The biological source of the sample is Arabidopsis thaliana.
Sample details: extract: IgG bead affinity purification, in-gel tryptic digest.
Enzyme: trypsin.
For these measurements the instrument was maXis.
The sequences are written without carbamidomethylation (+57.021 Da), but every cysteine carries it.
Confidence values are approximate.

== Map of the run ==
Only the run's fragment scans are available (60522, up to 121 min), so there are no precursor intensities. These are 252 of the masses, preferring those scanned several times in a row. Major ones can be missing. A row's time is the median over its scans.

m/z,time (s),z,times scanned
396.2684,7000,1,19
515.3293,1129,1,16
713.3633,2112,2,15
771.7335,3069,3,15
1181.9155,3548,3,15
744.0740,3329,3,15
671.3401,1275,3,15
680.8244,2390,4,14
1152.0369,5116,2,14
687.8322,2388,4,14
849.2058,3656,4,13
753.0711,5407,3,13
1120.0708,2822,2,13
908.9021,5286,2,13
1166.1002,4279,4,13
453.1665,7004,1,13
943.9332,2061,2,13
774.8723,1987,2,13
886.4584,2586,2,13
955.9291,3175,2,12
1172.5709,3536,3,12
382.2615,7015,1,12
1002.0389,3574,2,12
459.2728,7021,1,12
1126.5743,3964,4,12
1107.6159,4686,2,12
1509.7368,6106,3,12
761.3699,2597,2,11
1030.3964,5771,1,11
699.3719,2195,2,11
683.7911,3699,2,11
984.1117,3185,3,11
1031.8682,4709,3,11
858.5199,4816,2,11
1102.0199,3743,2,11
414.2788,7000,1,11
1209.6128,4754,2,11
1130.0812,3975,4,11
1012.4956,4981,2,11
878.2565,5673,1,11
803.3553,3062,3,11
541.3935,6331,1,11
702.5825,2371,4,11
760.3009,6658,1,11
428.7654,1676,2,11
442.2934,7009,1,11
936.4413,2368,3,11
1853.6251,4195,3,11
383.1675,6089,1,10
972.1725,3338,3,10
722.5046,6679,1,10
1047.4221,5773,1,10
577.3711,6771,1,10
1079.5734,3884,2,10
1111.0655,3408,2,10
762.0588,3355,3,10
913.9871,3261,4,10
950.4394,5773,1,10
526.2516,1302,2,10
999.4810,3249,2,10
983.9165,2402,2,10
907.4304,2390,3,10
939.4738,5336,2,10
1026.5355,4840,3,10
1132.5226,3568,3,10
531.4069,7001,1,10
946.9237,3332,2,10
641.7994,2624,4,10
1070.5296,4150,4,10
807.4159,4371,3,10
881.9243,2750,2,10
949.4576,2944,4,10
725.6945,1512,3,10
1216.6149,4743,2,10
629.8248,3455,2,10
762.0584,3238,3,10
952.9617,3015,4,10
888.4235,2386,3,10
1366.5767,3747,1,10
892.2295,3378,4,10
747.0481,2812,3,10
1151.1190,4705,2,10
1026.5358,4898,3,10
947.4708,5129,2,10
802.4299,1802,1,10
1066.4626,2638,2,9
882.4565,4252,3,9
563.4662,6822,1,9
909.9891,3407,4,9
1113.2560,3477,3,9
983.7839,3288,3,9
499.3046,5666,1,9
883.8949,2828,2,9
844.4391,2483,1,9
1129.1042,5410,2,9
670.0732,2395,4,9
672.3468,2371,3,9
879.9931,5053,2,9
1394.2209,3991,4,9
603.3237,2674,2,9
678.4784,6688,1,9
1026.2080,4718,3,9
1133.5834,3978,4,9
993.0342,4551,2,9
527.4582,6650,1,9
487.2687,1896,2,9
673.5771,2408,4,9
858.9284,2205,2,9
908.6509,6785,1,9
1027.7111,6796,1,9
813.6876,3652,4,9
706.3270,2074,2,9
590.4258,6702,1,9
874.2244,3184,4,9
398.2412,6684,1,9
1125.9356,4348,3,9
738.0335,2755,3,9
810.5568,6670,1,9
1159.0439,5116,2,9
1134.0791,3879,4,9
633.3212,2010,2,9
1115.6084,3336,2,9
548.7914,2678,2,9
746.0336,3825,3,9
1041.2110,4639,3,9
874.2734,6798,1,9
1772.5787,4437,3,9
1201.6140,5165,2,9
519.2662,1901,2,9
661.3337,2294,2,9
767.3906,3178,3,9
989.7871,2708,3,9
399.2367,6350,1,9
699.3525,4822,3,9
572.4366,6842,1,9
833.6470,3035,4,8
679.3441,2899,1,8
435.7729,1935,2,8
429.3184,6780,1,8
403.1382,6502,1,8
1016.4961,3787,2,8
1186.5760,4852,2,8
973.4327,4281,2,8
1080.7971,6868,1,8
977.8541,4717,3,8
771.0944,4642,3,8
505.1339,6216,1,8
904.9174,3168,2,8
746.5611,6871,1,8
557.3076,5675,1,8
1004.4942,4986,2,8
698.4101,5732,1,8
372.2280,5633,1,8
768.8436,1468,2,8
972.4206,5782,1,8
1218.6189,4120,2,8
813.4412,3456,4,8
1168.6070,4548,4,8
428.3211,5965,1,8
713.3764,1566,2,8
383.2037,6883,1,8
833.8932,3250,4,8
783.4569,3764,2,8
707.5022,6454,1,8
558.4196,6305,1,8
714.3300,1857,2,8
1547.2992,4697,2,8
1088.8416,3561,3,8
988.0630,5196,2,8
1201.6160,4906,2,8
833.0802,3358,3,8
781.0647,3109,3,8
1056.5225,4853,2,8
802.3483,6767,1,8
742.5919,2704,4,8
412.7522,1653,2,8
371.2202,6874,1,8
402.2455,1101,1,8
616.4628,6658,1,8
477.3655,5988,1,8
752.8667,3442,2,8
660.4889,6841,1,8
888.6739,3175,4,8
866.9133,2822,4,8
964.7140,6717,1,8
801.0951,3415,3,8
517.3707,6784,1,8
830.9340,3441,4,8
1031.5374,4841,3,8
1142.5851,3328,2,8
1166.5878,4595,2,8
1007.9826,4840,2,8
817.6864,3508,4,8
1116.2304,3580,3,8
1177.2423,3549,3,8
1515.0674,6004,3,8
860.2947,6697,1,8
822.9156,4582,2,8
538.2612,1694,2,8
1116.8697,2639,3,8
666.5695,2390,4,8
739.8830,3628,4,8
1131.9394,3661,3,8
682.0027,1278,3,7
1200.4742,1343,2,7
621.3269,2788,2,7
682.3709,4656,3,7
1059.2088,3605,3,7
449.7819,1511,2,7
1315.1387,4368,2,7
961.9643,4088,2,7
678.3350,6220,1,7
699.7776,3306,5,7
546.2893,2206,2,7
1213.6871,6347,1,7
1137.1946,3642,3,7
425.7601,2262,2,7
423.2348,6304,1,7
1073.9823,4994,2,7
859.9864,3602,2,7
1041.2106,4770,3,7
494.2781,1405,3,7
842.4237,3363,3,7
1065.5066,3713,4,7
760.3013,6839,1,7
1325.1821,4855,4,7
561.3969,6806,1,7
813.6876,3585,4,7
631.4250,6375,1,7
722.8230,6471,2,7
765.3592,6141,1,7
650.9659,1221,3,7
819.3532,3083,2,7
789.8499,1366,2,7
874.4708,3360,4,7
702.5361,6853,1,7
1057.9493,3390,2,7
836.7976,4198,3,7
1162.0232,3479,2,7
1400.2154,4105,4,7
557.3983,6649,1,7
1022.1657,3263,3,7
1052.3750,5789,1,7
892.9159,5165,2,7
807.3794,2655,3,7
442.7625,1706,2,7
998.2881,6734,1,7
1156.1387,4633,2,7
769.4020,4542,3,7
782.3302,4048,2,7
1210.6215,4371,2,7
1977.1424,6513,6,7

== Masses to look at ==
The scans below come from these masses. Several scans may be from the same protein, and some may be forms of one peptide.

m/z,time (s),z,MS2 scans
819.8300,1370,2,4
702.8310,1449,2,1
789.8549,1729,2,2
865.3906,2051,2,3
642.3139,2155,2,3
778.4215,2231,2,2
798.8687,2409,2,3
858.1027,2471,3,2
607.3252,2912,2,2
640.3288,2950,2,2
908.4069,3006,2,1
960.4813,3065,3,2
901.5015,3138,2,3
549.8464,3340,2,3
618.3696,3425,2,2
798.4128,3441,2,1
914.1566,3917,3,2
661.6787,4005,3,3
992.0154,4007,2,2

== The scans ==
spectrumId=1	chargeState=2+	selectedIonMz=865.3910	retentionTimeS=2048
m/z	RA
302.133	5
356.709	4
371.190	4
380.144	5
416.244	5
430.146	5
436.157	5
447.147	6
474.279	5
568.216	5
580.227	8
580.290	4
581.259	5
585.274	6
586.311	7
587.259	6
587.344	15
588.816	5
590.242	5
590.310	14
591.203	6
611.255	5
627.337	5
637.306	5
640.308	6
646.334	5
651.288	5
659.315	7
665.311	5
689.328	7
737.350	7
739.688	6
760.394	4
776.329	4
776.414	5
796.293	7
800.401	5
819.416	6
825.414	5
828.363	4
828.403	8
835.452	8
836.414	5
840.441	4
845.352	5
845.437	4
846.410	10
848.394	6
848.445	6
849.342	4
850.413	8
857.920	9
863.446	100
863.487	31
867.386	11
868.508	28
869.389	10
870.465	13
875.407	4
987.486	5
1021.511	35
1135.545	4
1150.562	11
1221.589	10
Likeliest peptide: DYTEAESASSVSQIDK - very strong
Protein: MATH domain-containing protein (AXX17_At2g21100, A0A178VZX0)
Peaks accounted for:
302.13 int. TEA
380.14 b3
580.23 b5
590.31 y5
776.41 y7
796.29 b7
845.44 y8-H2O
846.41 y8-NH3
863.45 y8
1021.51 y10
1150.56 y11
1221.59 y12

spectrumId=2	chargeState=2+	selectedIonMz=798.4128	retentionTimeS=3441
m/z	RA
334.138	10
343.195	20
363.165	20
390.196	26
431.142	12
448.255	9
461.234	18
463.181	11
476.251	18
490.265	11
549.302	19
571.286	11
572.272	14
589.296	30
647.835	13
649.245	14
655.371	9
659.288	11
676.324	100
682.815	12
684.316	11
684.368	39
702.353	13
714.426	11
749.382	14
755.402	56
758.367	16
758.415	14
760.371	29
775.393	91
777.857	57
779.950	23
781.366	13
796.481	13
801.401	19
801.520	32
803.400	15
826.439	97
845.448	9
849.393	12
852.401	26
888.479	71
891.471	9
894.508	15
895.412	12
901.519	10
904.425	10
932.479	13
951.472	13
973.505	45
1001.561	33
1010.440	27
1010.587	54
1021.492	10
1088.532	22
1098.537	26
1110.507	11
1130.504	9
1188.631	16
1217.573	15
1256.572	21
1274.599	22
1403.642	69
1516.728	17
Likeliest peptide: ITSPVFVAGECFLR - strong
Protein: MATH domain-containing protein (AXX17_At2g21100, A0A178VZX0)
Peaks accounted for:
647.84 y11++
781.37 y6
852.40 y7
951.47 y8
1098.54 y9

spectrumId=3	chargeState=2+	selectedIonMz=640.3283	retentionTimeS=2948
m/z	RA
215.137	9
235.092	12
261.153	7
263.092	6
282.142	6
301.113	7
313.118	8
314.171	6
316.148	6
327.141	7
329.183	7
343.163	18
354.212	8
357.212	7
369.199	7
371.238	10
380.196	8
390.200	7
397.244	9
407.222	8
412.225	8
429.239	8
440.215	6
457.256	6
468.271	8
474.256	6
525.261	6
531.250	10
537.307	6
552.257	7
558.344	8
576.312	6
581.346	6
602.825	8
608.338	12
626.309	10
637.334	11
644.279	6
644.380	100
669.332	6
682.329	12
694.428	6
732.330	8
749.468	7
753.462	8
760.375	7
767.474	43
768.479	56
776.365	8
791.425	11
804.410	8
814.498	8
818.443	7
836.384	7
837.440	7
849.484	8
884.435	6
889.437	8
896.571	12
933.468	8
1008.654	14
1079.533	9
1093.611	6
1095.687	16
Likeliest peptide: SLDDLQAYLNK - strong
Protein: Nuclear pore complex protein NUP93A (NUP93A, O22224) (or a close relative)
Peaks accounted for:
261.15 y2
316.15 b3
357.21 y3-NH3
537.31 y4
608.34 y5
849.48 y7
1079.53 y9

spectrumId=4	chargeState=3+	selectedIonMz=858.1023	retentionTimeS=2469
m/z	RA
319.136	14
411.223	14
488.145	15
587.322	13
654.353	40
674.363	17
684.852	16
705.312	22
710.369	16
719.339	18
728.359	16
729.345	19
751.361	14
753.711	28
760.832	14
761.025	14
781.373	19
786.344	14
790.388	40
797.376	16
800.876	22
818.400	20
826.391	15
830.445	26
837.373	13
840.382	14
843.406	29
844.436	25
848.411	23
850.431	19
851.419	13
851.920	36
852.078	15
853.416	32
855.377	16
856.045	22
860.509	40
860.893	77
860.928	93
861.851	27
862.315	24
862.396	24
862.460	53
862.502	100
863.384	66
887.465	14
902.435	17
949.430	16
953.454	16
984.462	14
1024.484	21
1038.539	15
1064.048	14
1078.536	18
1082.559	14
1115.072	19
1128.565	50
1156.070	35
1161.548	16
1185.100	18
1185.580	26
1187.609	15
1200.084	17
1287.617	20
Likeliest peptide: FIM(+15.99)DTIQTHPTQAALGGSVGNLQR via the M+1 peak - moderate
Protein: Nuclear pore complex protein NUP93A (NUP93A, O22224), if the peptide is right
Peaks accounted for:
587.32 y5
719.34 b6-H2O
830.45 y8
887.47 y9
949.43 b8-NH3
1082.56 y21++
1156.07 y22++

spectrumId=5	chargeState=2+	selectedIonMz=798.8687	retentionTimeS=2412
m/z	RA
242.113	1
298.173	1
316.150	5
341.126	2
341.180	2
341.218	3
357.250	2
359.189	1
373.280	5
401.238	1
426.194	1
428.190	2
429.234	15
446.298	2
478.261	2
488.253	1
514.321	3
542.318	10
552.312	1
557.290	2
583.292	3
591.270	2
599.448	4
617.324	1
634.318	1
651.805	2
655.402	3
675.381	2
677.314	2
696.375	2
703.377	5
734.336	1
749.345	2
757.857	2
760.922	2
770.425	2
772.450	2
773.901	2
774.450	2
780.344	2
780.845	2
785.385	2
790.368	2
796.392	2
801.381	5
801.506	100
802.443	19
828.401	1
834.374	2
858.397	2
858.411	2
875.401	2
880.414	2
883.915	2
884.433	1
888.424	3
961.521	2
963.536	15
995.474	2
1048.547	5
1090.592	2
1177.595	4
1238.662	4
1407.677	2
Likeliest peptide: (+42.01)-M(+15.99)ETESDDATITVVK - strong
Protein: N(6)-adenosine-methyltransferase MT-A70-like (MTA, O82486)
Peaks accounted for:
446.30 y4
961.52 y9
1048.55 y10
1177.60 y11
1407.68 y13

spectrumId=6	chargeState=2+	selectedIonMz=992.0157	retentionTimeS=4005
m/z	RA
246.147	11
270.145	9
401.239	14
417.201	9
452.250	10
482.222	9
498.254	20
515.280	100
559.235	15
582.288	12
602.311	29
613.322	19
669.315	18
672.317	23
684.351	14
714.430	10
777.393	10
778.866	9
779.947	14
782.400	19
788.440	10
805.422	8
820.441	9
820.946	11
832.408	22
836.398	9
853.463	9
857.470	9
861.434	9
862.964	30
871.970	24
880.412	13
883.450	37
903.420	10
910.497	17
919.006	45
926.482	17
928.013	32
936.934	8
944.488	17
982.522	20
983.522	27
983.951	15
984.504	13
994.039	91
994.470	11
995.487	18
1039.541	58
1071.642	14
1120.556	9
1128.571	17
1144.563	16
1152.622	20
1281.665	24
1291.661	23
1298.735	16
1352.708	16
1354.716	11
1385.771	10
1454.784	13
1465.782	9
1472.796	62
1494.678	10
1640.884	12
Likeliest peptide: SVETTLAELGVTLSNSAYK - very strong
Protein: 110 kDa U5 small nuclear ribonucleoprotein component CLO (CLO, Q9LNC5) (or a close relative)
Peaks accounted for:
401.24 int. VTLS
417.20 b4
582.29 y5
613.32 b6-H2O
669.32 y6
684.35 b7-H2O
782.40 y7
883.45 y8
926.48 b9-H2O
944.49 b9
982.52 y9
983.52 prec-NH3++
1039.54 y10
1152.62 y11
1281.67 y12
1352.71 y13
1465.78 y14

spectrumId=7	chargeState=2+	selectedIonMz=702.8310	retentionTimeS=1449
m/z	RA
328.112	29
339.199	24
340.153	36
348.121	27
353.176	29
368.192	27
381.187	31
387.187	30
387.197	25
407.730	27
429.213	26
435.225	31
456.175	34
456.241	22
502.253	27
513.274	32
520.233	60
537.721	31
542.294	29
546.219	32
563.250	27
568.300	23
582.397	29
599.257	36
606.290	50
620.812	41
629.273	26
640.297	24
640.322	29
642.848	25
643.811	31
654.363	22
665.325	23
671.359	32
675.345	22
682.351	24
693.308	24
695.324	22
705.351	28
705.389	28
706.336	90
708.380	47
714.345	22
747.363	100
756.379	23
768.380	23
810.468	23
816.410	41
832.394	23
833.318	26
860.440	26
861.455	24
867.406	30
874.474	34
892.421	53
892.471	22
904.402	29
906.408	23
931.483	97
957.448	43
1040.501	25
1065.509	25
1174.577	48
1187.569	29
Likeliest peptide: ESEQALQVSEER - strong
Protein: Kinesin-like protein (At4g26660, A0A178V0W2)
Peaks accounted for:
328.11 b3-H2O
456.18 b4-H2O
520.23 y4
640.30 b6-H2O
747.36 y6
860.44 y7
867.41 b8-H2O
931.48 y8

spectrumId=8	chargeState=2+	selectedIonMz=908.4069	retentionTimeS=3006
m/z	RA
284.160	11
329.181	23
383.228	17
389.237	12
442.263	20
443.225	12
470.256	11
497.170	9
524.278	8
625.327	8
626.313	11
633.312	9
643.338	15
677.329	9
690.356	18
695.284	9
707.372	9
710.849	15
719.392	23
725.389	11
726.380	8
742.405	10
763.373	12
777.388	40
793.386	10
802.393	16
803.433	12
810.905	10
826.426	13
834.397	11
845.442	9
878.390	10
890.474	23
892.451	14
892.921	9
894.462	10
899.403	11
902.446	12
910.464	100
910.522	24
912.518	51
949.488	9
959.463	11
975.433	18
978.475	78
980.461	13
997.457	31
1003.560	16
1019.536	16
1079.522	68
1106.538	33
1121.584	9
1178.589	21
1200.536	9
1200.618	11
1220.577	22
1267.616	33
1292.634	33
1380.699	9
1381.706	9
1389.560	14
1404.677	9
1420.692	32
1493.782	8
Likeliest peptide: M(+15.99)SDFVNPDAGYLLDDK - strong
Protein: MATH domain-containing protein (AXX17_At2g21100, A0A178VZX0)
Peaks accounted for:
497.17 b4
894.46 y8
899.40 prec-H2O++
1106.54 y10
1220.58 y11

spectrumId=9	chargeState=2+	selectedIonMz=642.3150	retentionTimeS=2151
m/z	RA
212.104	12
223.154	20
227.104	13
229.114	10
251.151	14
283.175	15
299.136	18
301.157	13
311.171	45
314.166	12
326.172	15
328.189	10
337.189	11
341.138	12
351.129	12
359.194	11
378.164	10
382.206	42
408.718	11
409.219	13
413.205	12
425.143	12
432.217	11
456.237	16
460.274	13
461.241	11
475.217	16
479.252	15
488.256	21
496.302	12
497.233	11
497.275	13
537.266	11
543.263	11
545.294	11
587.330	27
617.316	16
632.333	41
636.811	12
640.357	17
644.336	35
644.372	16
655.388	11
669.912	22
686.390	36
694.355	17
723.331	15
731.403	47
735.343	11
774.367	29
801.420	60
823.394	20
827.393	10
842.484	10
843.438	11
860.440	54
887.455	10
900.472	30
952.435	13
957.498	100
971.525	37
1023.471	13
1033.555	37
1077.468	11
Likeliest peptide: YYPEVSLQER - very strong
Protein: Nuclear pore complex protein NUP93A (NUP93A, O22224)
Peaks accounted for:
299.14 a2
326.17 int. PEV
432.22 y3
479.25 y8++
545.29 y4
632.33 y5
731.40 y6
860.44 y7
957.50 y8

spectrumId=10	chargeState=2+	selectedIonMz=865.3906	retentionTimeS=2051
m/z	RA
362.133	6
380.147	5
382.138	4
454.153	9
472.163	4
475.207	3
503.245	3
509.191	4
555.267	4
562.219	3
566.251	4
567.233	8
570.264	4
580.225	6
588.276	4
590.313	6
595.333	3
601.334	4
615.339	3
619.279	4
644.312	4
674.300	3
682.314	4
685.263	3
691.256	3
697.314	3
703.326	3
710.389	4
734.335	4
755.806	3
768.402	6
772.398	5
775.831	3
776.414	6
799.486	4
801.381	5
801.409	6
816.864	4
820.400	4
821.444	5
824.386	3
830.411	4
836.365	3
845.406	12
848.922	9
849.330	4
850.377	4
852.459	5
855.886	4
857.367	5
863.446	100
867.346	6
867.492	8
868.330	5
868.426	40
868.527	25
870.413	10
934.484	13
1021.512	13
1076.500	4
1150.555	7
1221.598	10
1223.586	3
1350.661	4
The same precursor as scan 1 and at about the same time. Shared peaks include that scan's b3, b5, y5, y7, y8, y10, y11 and y12.
Likeliest peptide: DYTEAESASSVSQIDK - very strong
Protein: MATH domain-containing protein (AXX17_At2g21100, A0A178VZX0)
Peaks accounted for:
362.13 b3-H2O
380.15 b3
509.19 b4
562.22 b5-H2O
580.23 b5
590.31 y5
691.26 b6-H2O
776.41 y7
849.33 b8-H2O
863.45 y8
867.35 b8
934.48 y9
1021.51 y10
1150.56 y11
1221.60 y12

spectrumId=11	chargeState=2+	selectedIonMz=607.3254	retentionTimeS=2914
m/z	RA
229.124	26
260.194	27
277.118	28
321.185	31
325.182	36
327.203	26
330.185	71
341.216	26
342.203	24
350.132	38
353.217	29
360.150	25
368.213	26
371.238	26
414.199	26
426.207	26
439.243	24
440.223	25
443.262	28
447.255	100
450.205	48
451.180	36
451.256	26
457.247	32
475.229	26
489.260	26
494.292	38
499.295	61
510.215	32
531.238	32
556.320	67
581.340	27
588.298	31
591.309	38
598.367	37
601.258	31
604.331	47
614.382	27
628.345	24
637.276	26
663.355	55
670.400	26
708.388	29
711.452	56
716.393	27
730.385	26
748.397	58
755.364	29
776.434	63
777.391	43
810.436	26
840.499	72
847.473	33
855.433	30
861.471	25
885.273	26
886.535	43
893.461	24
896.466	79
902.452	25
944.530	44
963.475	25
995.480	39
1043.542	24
Likeliest peptide: AVFSTSFDVIK - strong
Protein: MATH domain-containing protein (AXX17_At2g21100, A0A178VZX0)
Peaks accounted for:
260.19 y2
440.22 y8-NH3++
604.33 y5-NH3
708.39 y6
896.47 y8
1043.54 y9

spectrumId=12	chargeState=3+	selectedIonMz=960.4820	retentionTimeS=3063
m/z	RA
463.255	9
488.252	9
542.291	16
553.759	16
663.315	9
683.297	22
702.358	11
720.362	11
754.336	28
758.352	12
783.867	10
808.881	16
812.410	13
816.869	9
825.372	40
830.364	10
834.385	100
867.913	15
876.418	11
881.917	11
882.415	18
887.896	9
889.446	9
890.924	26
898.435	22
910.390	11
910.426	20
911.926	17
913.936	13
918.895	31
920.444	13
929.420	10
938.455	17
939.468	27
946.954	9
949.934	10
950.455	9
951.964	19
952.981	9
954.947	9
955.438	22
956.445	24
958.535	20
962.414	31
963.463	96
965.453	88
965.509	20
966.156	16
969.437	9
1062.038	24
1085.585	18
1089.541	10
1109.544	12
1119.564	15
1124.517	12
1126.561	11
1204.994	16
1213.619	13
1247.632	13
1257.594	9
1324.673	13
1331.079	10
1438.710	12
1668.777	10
Likeliest peptide: GGGTIELEPSLTHSSTVEPTLAPMAVER - strong
Protein: hypothetical protein (AT9943_LOCUS18664, A0A7G2F6T4)
Peaks accounted for:
702.36 y6
898.44 b18++
946.95 b19++
1062.04 y20++
1089.54 b22++
1126.56 y21++
1213.62 y11
1247.63 y23++

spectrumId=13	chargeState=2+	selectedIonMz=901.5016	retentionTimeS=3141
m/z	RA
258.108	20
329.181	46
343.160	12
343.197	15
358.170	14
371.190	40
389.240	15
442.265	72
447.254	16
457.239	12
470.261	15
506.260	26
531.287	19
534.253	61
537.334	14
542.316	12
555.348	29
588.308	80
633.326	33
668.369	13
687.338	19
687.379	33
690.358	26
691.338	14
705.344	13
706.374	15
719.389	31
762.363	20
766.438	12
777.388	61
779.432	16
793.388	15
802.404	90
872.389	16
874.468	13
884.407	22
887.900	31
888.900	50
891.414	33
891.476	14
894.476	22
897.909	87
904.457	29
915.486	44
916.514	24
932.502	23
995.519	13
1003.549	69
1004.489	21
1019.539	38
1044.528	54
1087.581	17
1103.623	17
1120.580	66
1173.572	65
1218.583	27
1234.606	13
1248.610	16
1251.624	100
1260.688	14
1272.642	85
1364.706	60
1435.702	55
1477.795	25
Likeliest peptide: VISLESAVSSQTALIQR - weak
Protein: Protein NETWORKED 2D (NET2D, F4IJK1), if the peptide is right
Peaks accounted for:
542.32 b5
916.51 y8
1003.55 y9
1260.69 y12

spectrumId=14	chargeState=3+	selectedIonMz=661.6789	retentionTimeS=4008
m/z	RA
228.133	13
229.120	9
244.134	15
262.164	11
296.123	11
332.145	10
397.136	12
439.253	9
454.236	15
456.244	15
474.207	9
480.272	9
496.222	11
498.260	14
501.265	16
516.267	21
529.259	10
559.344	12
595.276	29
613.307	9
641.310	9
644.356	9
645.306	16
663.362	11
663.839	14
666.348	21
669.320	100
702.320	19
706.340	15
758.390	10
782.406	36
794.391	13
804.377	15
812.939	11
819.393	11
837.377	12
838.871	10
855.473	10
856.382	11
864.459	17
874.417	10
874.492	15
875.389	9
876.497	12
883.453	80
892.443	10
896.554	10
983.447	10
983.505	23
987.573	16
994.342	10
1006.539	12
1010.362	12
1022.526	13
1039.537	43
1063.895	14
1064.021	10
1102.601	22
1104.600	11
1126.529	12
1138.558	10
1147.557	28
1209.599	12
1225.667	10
The same neutral mass as scan 6, at another charge and at about the same time. Shared peaks include scan 6's y6, y7, y8 and y10.
Likeliest peptide: SVETTLAELGVTLSNSAYK - weak
Protein: 110 kDa U5 small nuclear ribonucleoprotein component CLO (CLO, Q9LNC5) (or a close relative), if the peptide is right
Peaks accounted for:
332.15 int. ETT
613.31 b6-H2O
669.32 y6
782.41 y7
883.45 y8
983.51 b10-H2O
1022.53 y10-NH3
1039.54 y10

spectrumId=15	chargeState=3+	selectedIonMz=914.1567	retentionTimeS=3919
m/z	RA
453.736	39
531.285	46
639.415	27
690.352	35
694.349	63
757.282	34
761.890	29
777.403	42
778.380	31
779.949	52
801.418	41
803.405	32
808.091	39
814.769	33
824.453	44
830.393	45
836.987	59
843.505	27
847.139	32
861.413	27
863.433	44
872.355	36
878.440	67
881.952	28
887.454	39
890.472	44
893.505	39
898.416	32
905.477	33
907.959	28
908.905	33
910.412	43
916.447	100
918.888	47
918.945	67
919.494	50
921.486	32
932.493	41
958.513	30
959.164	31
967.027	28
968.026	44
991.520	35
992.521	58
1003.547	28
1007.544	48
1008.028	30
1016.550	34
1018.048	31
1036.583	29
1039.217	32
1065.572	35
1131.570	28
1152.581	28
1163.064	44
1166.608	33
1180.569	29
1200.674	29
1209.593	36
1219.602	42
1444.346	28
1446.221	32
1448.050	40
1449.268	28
Likeliest peptide: ALHSPIAQATPIYEQLLSLYPTSAR - weak
Protein: Cleavage stimulation factor subunit 77 (CSTF77, Q8GUP1), if the peptide is right
Peaks accounted for:
531.29 y5
694.35 y6
761.89 y13-H2O++
801.42 b8-NH3
890.47 y24+++
958.51 b18-H2O++
1007.54 y9
1166.61 y21++
1200.67 b12

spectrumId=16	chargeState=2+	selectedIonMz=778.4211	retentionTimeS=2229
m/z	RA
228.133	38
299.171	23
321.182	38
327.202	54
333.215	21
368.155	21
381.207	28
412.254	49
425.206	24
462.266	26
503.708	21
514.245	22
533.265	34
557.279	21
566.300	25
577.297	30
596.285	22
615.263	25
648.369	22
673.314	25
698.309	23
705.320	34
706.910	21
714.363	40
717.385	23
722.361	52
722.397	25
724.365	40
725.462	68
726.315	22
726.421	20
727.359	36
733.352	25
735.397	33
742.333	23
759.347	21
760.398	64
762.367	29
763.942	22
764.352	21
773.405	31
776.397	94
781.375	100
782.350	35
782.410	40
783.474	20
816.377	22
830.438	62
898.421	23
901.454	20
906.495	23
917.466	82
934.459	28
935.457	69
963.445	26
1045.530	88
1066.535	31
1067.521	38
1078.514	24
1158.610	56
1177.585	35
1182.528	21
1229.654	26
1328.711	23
Likeliest peptide: VQVAIQSPEGITSAR - strong
Protein: PX domain-containing protein EREX (EREX, Q9LSB9)
Peaks accounted for:
228.13 b2
299.17 int. QVA
327.20 b3
381.21 b4-NH3
412.25 int. QVAI
726.42 b7
830.44 y8
917.47 y9
1045.53 y10
1158.61 y11
1229.65 y12
1328.71 y13

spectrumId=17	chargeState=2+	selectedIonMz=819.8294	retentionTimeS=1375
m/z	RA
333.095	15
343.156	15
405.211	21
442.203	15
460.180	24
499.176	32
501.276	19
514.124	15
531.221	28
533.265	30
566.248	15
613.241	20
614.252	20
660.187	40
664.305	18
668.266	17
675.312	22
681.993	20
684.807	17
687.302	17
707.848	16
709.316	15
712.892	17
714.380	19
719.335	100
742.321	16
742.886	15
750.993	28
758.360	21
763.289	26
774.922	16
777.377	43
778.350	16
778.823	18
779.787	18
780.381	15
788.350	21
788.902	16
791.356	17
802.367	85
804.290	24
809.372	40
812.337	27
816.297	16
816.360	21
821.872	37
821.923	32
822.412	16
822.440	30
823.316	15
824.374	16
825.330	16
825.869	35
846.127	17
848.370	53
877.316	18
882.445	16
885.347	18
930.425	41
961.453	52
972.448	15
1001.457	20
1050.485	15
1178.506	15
Likeliest peptide: ESEDGCLEGEGATER - strong
Protein: hypothetical protein (AT9943_LOCUS18664, A0A7G2F6T4)
Peaks accounted for:
405.21 y3
533.27 y5
660.19 b6-H2O
719.34 y7
848.37 y8
961.45 y9
1178.51 y11

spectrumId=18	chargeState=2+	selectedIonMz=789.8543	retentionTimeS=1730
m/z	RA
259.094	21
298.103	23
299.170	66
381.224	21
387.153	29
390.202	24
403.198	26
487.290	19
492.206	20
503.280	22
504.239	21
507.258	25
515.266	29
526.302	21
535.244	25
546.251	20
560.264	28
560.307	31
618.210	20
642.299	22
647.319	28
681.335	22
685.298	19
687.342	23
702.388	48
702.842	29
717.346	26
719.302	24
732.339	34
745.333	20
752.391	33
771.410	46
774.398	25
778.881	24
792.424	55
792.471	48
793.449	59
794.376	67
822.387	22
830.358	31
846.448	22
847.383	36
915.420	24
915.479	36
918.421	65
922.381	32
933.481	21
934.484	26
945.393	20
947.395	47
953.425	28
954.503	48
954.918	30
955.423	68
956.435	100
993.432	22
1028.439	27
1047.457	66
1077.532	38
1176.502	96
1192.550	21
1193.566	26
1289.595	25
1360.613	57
Likeliest peptide: DAEADGSSGSPM(+15.99)ALVR - strong
Protein: N(6)-adenosine-methyltransferase MT-A70-like (MTA, O82486)
Peaks accounted for:
298.10 b3-H2O
387.15 b4
702.39 y6
732.34 y15++
771.41 y7-H2O
846.45 y8
915.48 y9-H2O
933.48 y9
1077.53 y11
1192.55 y12

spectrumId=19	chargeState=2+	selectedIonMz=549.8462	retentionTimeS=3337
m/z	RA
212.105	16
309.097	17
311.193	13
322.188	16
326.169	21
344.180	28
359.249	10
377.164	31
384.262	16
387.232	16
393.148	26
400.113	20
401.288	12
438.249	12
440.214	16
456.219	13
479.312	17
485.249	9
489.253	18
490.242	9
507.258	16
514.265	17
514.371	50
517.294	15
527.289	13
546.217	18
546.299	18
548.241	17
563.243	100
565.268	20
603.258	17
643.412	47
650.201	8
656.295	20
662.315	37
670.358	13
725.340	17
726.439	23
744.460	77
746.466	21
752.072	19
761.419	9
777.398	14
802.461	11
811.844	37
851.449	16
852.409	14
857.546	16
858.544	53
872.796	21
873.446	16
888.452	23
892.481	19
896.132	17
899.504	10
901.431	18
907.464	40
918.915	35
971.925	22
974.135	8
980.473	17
Likeliest peptide: QLLTEILLR - very strong
Protein: Nuclear pore complex protein NUP93A (NUP93A, O22224)
Peaks accounted for:
384.26 y3-NH3
401.29 y3
514.37 y4
643.41 y5
744.46 y6
857.55 y7

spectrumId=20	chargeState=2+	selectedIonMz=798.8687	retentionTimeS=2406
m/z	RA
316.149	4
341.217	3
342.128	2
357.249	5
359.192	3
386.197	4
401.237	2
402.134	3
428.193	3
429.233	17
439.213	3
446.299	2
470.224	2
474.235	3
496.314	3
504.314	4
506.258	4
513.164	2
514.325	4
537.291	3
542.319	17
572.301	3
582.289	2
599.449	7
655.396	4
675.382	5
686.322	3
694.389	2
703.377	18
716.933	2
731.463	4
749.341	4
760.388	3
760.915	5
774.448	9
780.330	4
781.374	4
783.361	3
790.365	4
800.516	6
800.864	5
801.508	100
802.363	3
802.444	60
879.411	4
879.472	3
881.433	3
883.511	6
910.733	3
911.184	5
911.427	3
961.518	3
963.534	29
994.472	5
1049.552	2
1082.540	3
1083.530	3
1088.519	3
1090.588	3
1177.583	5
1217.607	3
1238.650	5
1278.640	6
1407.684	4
Same precursor as scan 5 and at about the same time. The peaks in common include scan 5's y4, y9, y11 and y13.
Likeliest peptide: (+42.01)-M(+15.99)ETESDDATITVVK - strong
Protein: N(6)-adenosine-methyltransferase MT-A70-like (MTA, O82486)
Peaks accounted for:
402.13 b3-H2O
446.30 y4
731.46 y7
961.52 y9
1177.58 y11
1278.64 y12
1407.68 y13

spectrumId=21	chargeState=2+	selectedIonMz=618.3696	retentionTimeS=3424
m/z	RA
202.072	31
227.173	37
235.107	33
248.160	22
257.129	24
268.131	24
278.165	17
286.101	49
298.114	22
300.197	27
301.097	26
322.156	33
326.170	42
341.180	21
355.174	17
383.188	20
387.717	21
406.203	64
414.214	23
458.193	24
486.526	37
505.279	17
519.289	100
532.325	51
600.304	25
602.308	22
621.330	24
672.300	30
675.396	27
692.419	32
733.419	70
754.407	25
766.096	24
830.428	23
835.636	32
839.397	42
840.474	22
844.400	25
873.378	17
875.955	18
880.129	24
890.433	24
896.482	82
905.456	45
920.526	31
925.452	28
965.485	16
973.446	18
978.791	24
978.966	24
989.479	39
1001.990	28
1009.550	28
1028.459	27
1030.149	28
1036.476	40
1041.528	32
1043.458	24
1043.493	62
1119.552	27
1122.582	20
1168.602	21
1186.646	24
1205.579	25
Likeliest peptide: LLLYTIISGSR - very strong
Protein: Nuclear pore complex protein NUP93A (NUP93A, O22224) (or a close relative)
Peaks accounted for:
227.17 b2
406.20 y4
505.28 y9++
519.29 y5
733.42 y7
896.48 y8
1009.55 y9

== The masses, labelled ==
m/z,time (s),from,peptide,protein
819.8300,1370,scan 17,ESEDGCLEGEGATER,hypothetical protein (A0A7G2F6T4)
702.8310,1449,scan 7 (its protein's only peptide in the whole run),ESEQALQVSEER,Kinesin-like protein (A0A178V0W2) (rests on one peptide)
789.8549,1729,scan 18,DAEADGSSGSPM(+15.99)ALVR,MTA
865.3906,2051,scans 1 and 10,DYTEAESASSVSQIDK,MATH domain-containing protein (A0A178VZX0)
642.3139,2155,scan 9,YYPEVSLQER,NUP93A
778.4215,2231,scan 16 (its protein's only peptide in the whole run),VQVAIQSPEGITSAR,EREX (rests on one peptide)
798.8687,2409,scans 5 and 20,(+42.01)-M(+15.99)ETESDDATITVVK,MTA
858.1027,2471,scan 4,FIM(+15.99)DTIQTHPTQAALGGSVGNLQR via the M+1 peak (uncertain),"NUP93A, if the peptide is right"
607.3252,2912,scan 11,AVFSTSFDVIK,MATH domain-containing protein (A0A178VZX0)
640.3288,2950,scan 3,SLDDLQAYLNK,NUP93A (or a close relative)
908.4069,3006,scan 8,M(+15.99)SDFVNPDAGYLLDDK,MATH domain-containing protein (A0A178VZX0)
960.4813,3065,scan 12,GGGTIELEPSLTHSSTVEPTLAPMAVER,hypothetical protein (A0A7G2F6T4)
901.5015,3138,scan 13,VISLESAVSSQTALIQR (uncertain),"NET2D, if the peptide is right"
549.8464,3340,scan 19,QLLTEILLR,NUP93A
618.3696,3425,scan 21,LLLYTIISGSR,NUP93A (or a close relative)
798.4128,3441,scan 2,ITSPVFVAGECFLR,MATH domain-containing protein (A0A178VZX0)
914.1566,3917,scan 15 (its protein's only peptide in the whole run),ALHSPIAQATPIYEQLLSLYPTSAR (uncertain),"CSTF77, if the peptide is right (rests on one peptide)"
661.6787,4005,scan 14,SVETTLAELGVTLSNSAYK (uncertain),"CLO (or a close relative), if the peptide is right"
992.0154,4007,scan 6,SVETTLAELGVTLSNSAYK,CLO (or a close relative)

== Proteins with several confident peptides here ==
- Scans 1, 2, 8, 10 and 11: 4 peptides of MATH domain-containing protein (AXX17_At2g21100, A0A178VZX0). These scans cover residues 233-246, 325-351 and 513-528 of its 702 residues.
- Scans 3, 9, 19 and 21: 4 peptides of Nuclear pore complex protein NUP93A (NUP93A, O22224). These scans cover residues 420-430, 478-488, 622-630 and 734-743 of its 861 residues. 2 of the peptides could also come from a close relative. Scan 4 may belong here too.
- Scans 5, 18 and 20: 2 peptides of N(6)-adenosine-methyltransferase MT-A70-like (MTA, O82486). These scans cover residues 1-14 and 108-123 of its 685 residues.
- Scans 12 and 17: 2 peptides of hypothetical protein (AT9943_LOCUS18664, A0A7G2F6T4). These scans cover residues 503-517 and 704-731 of its 966 residues.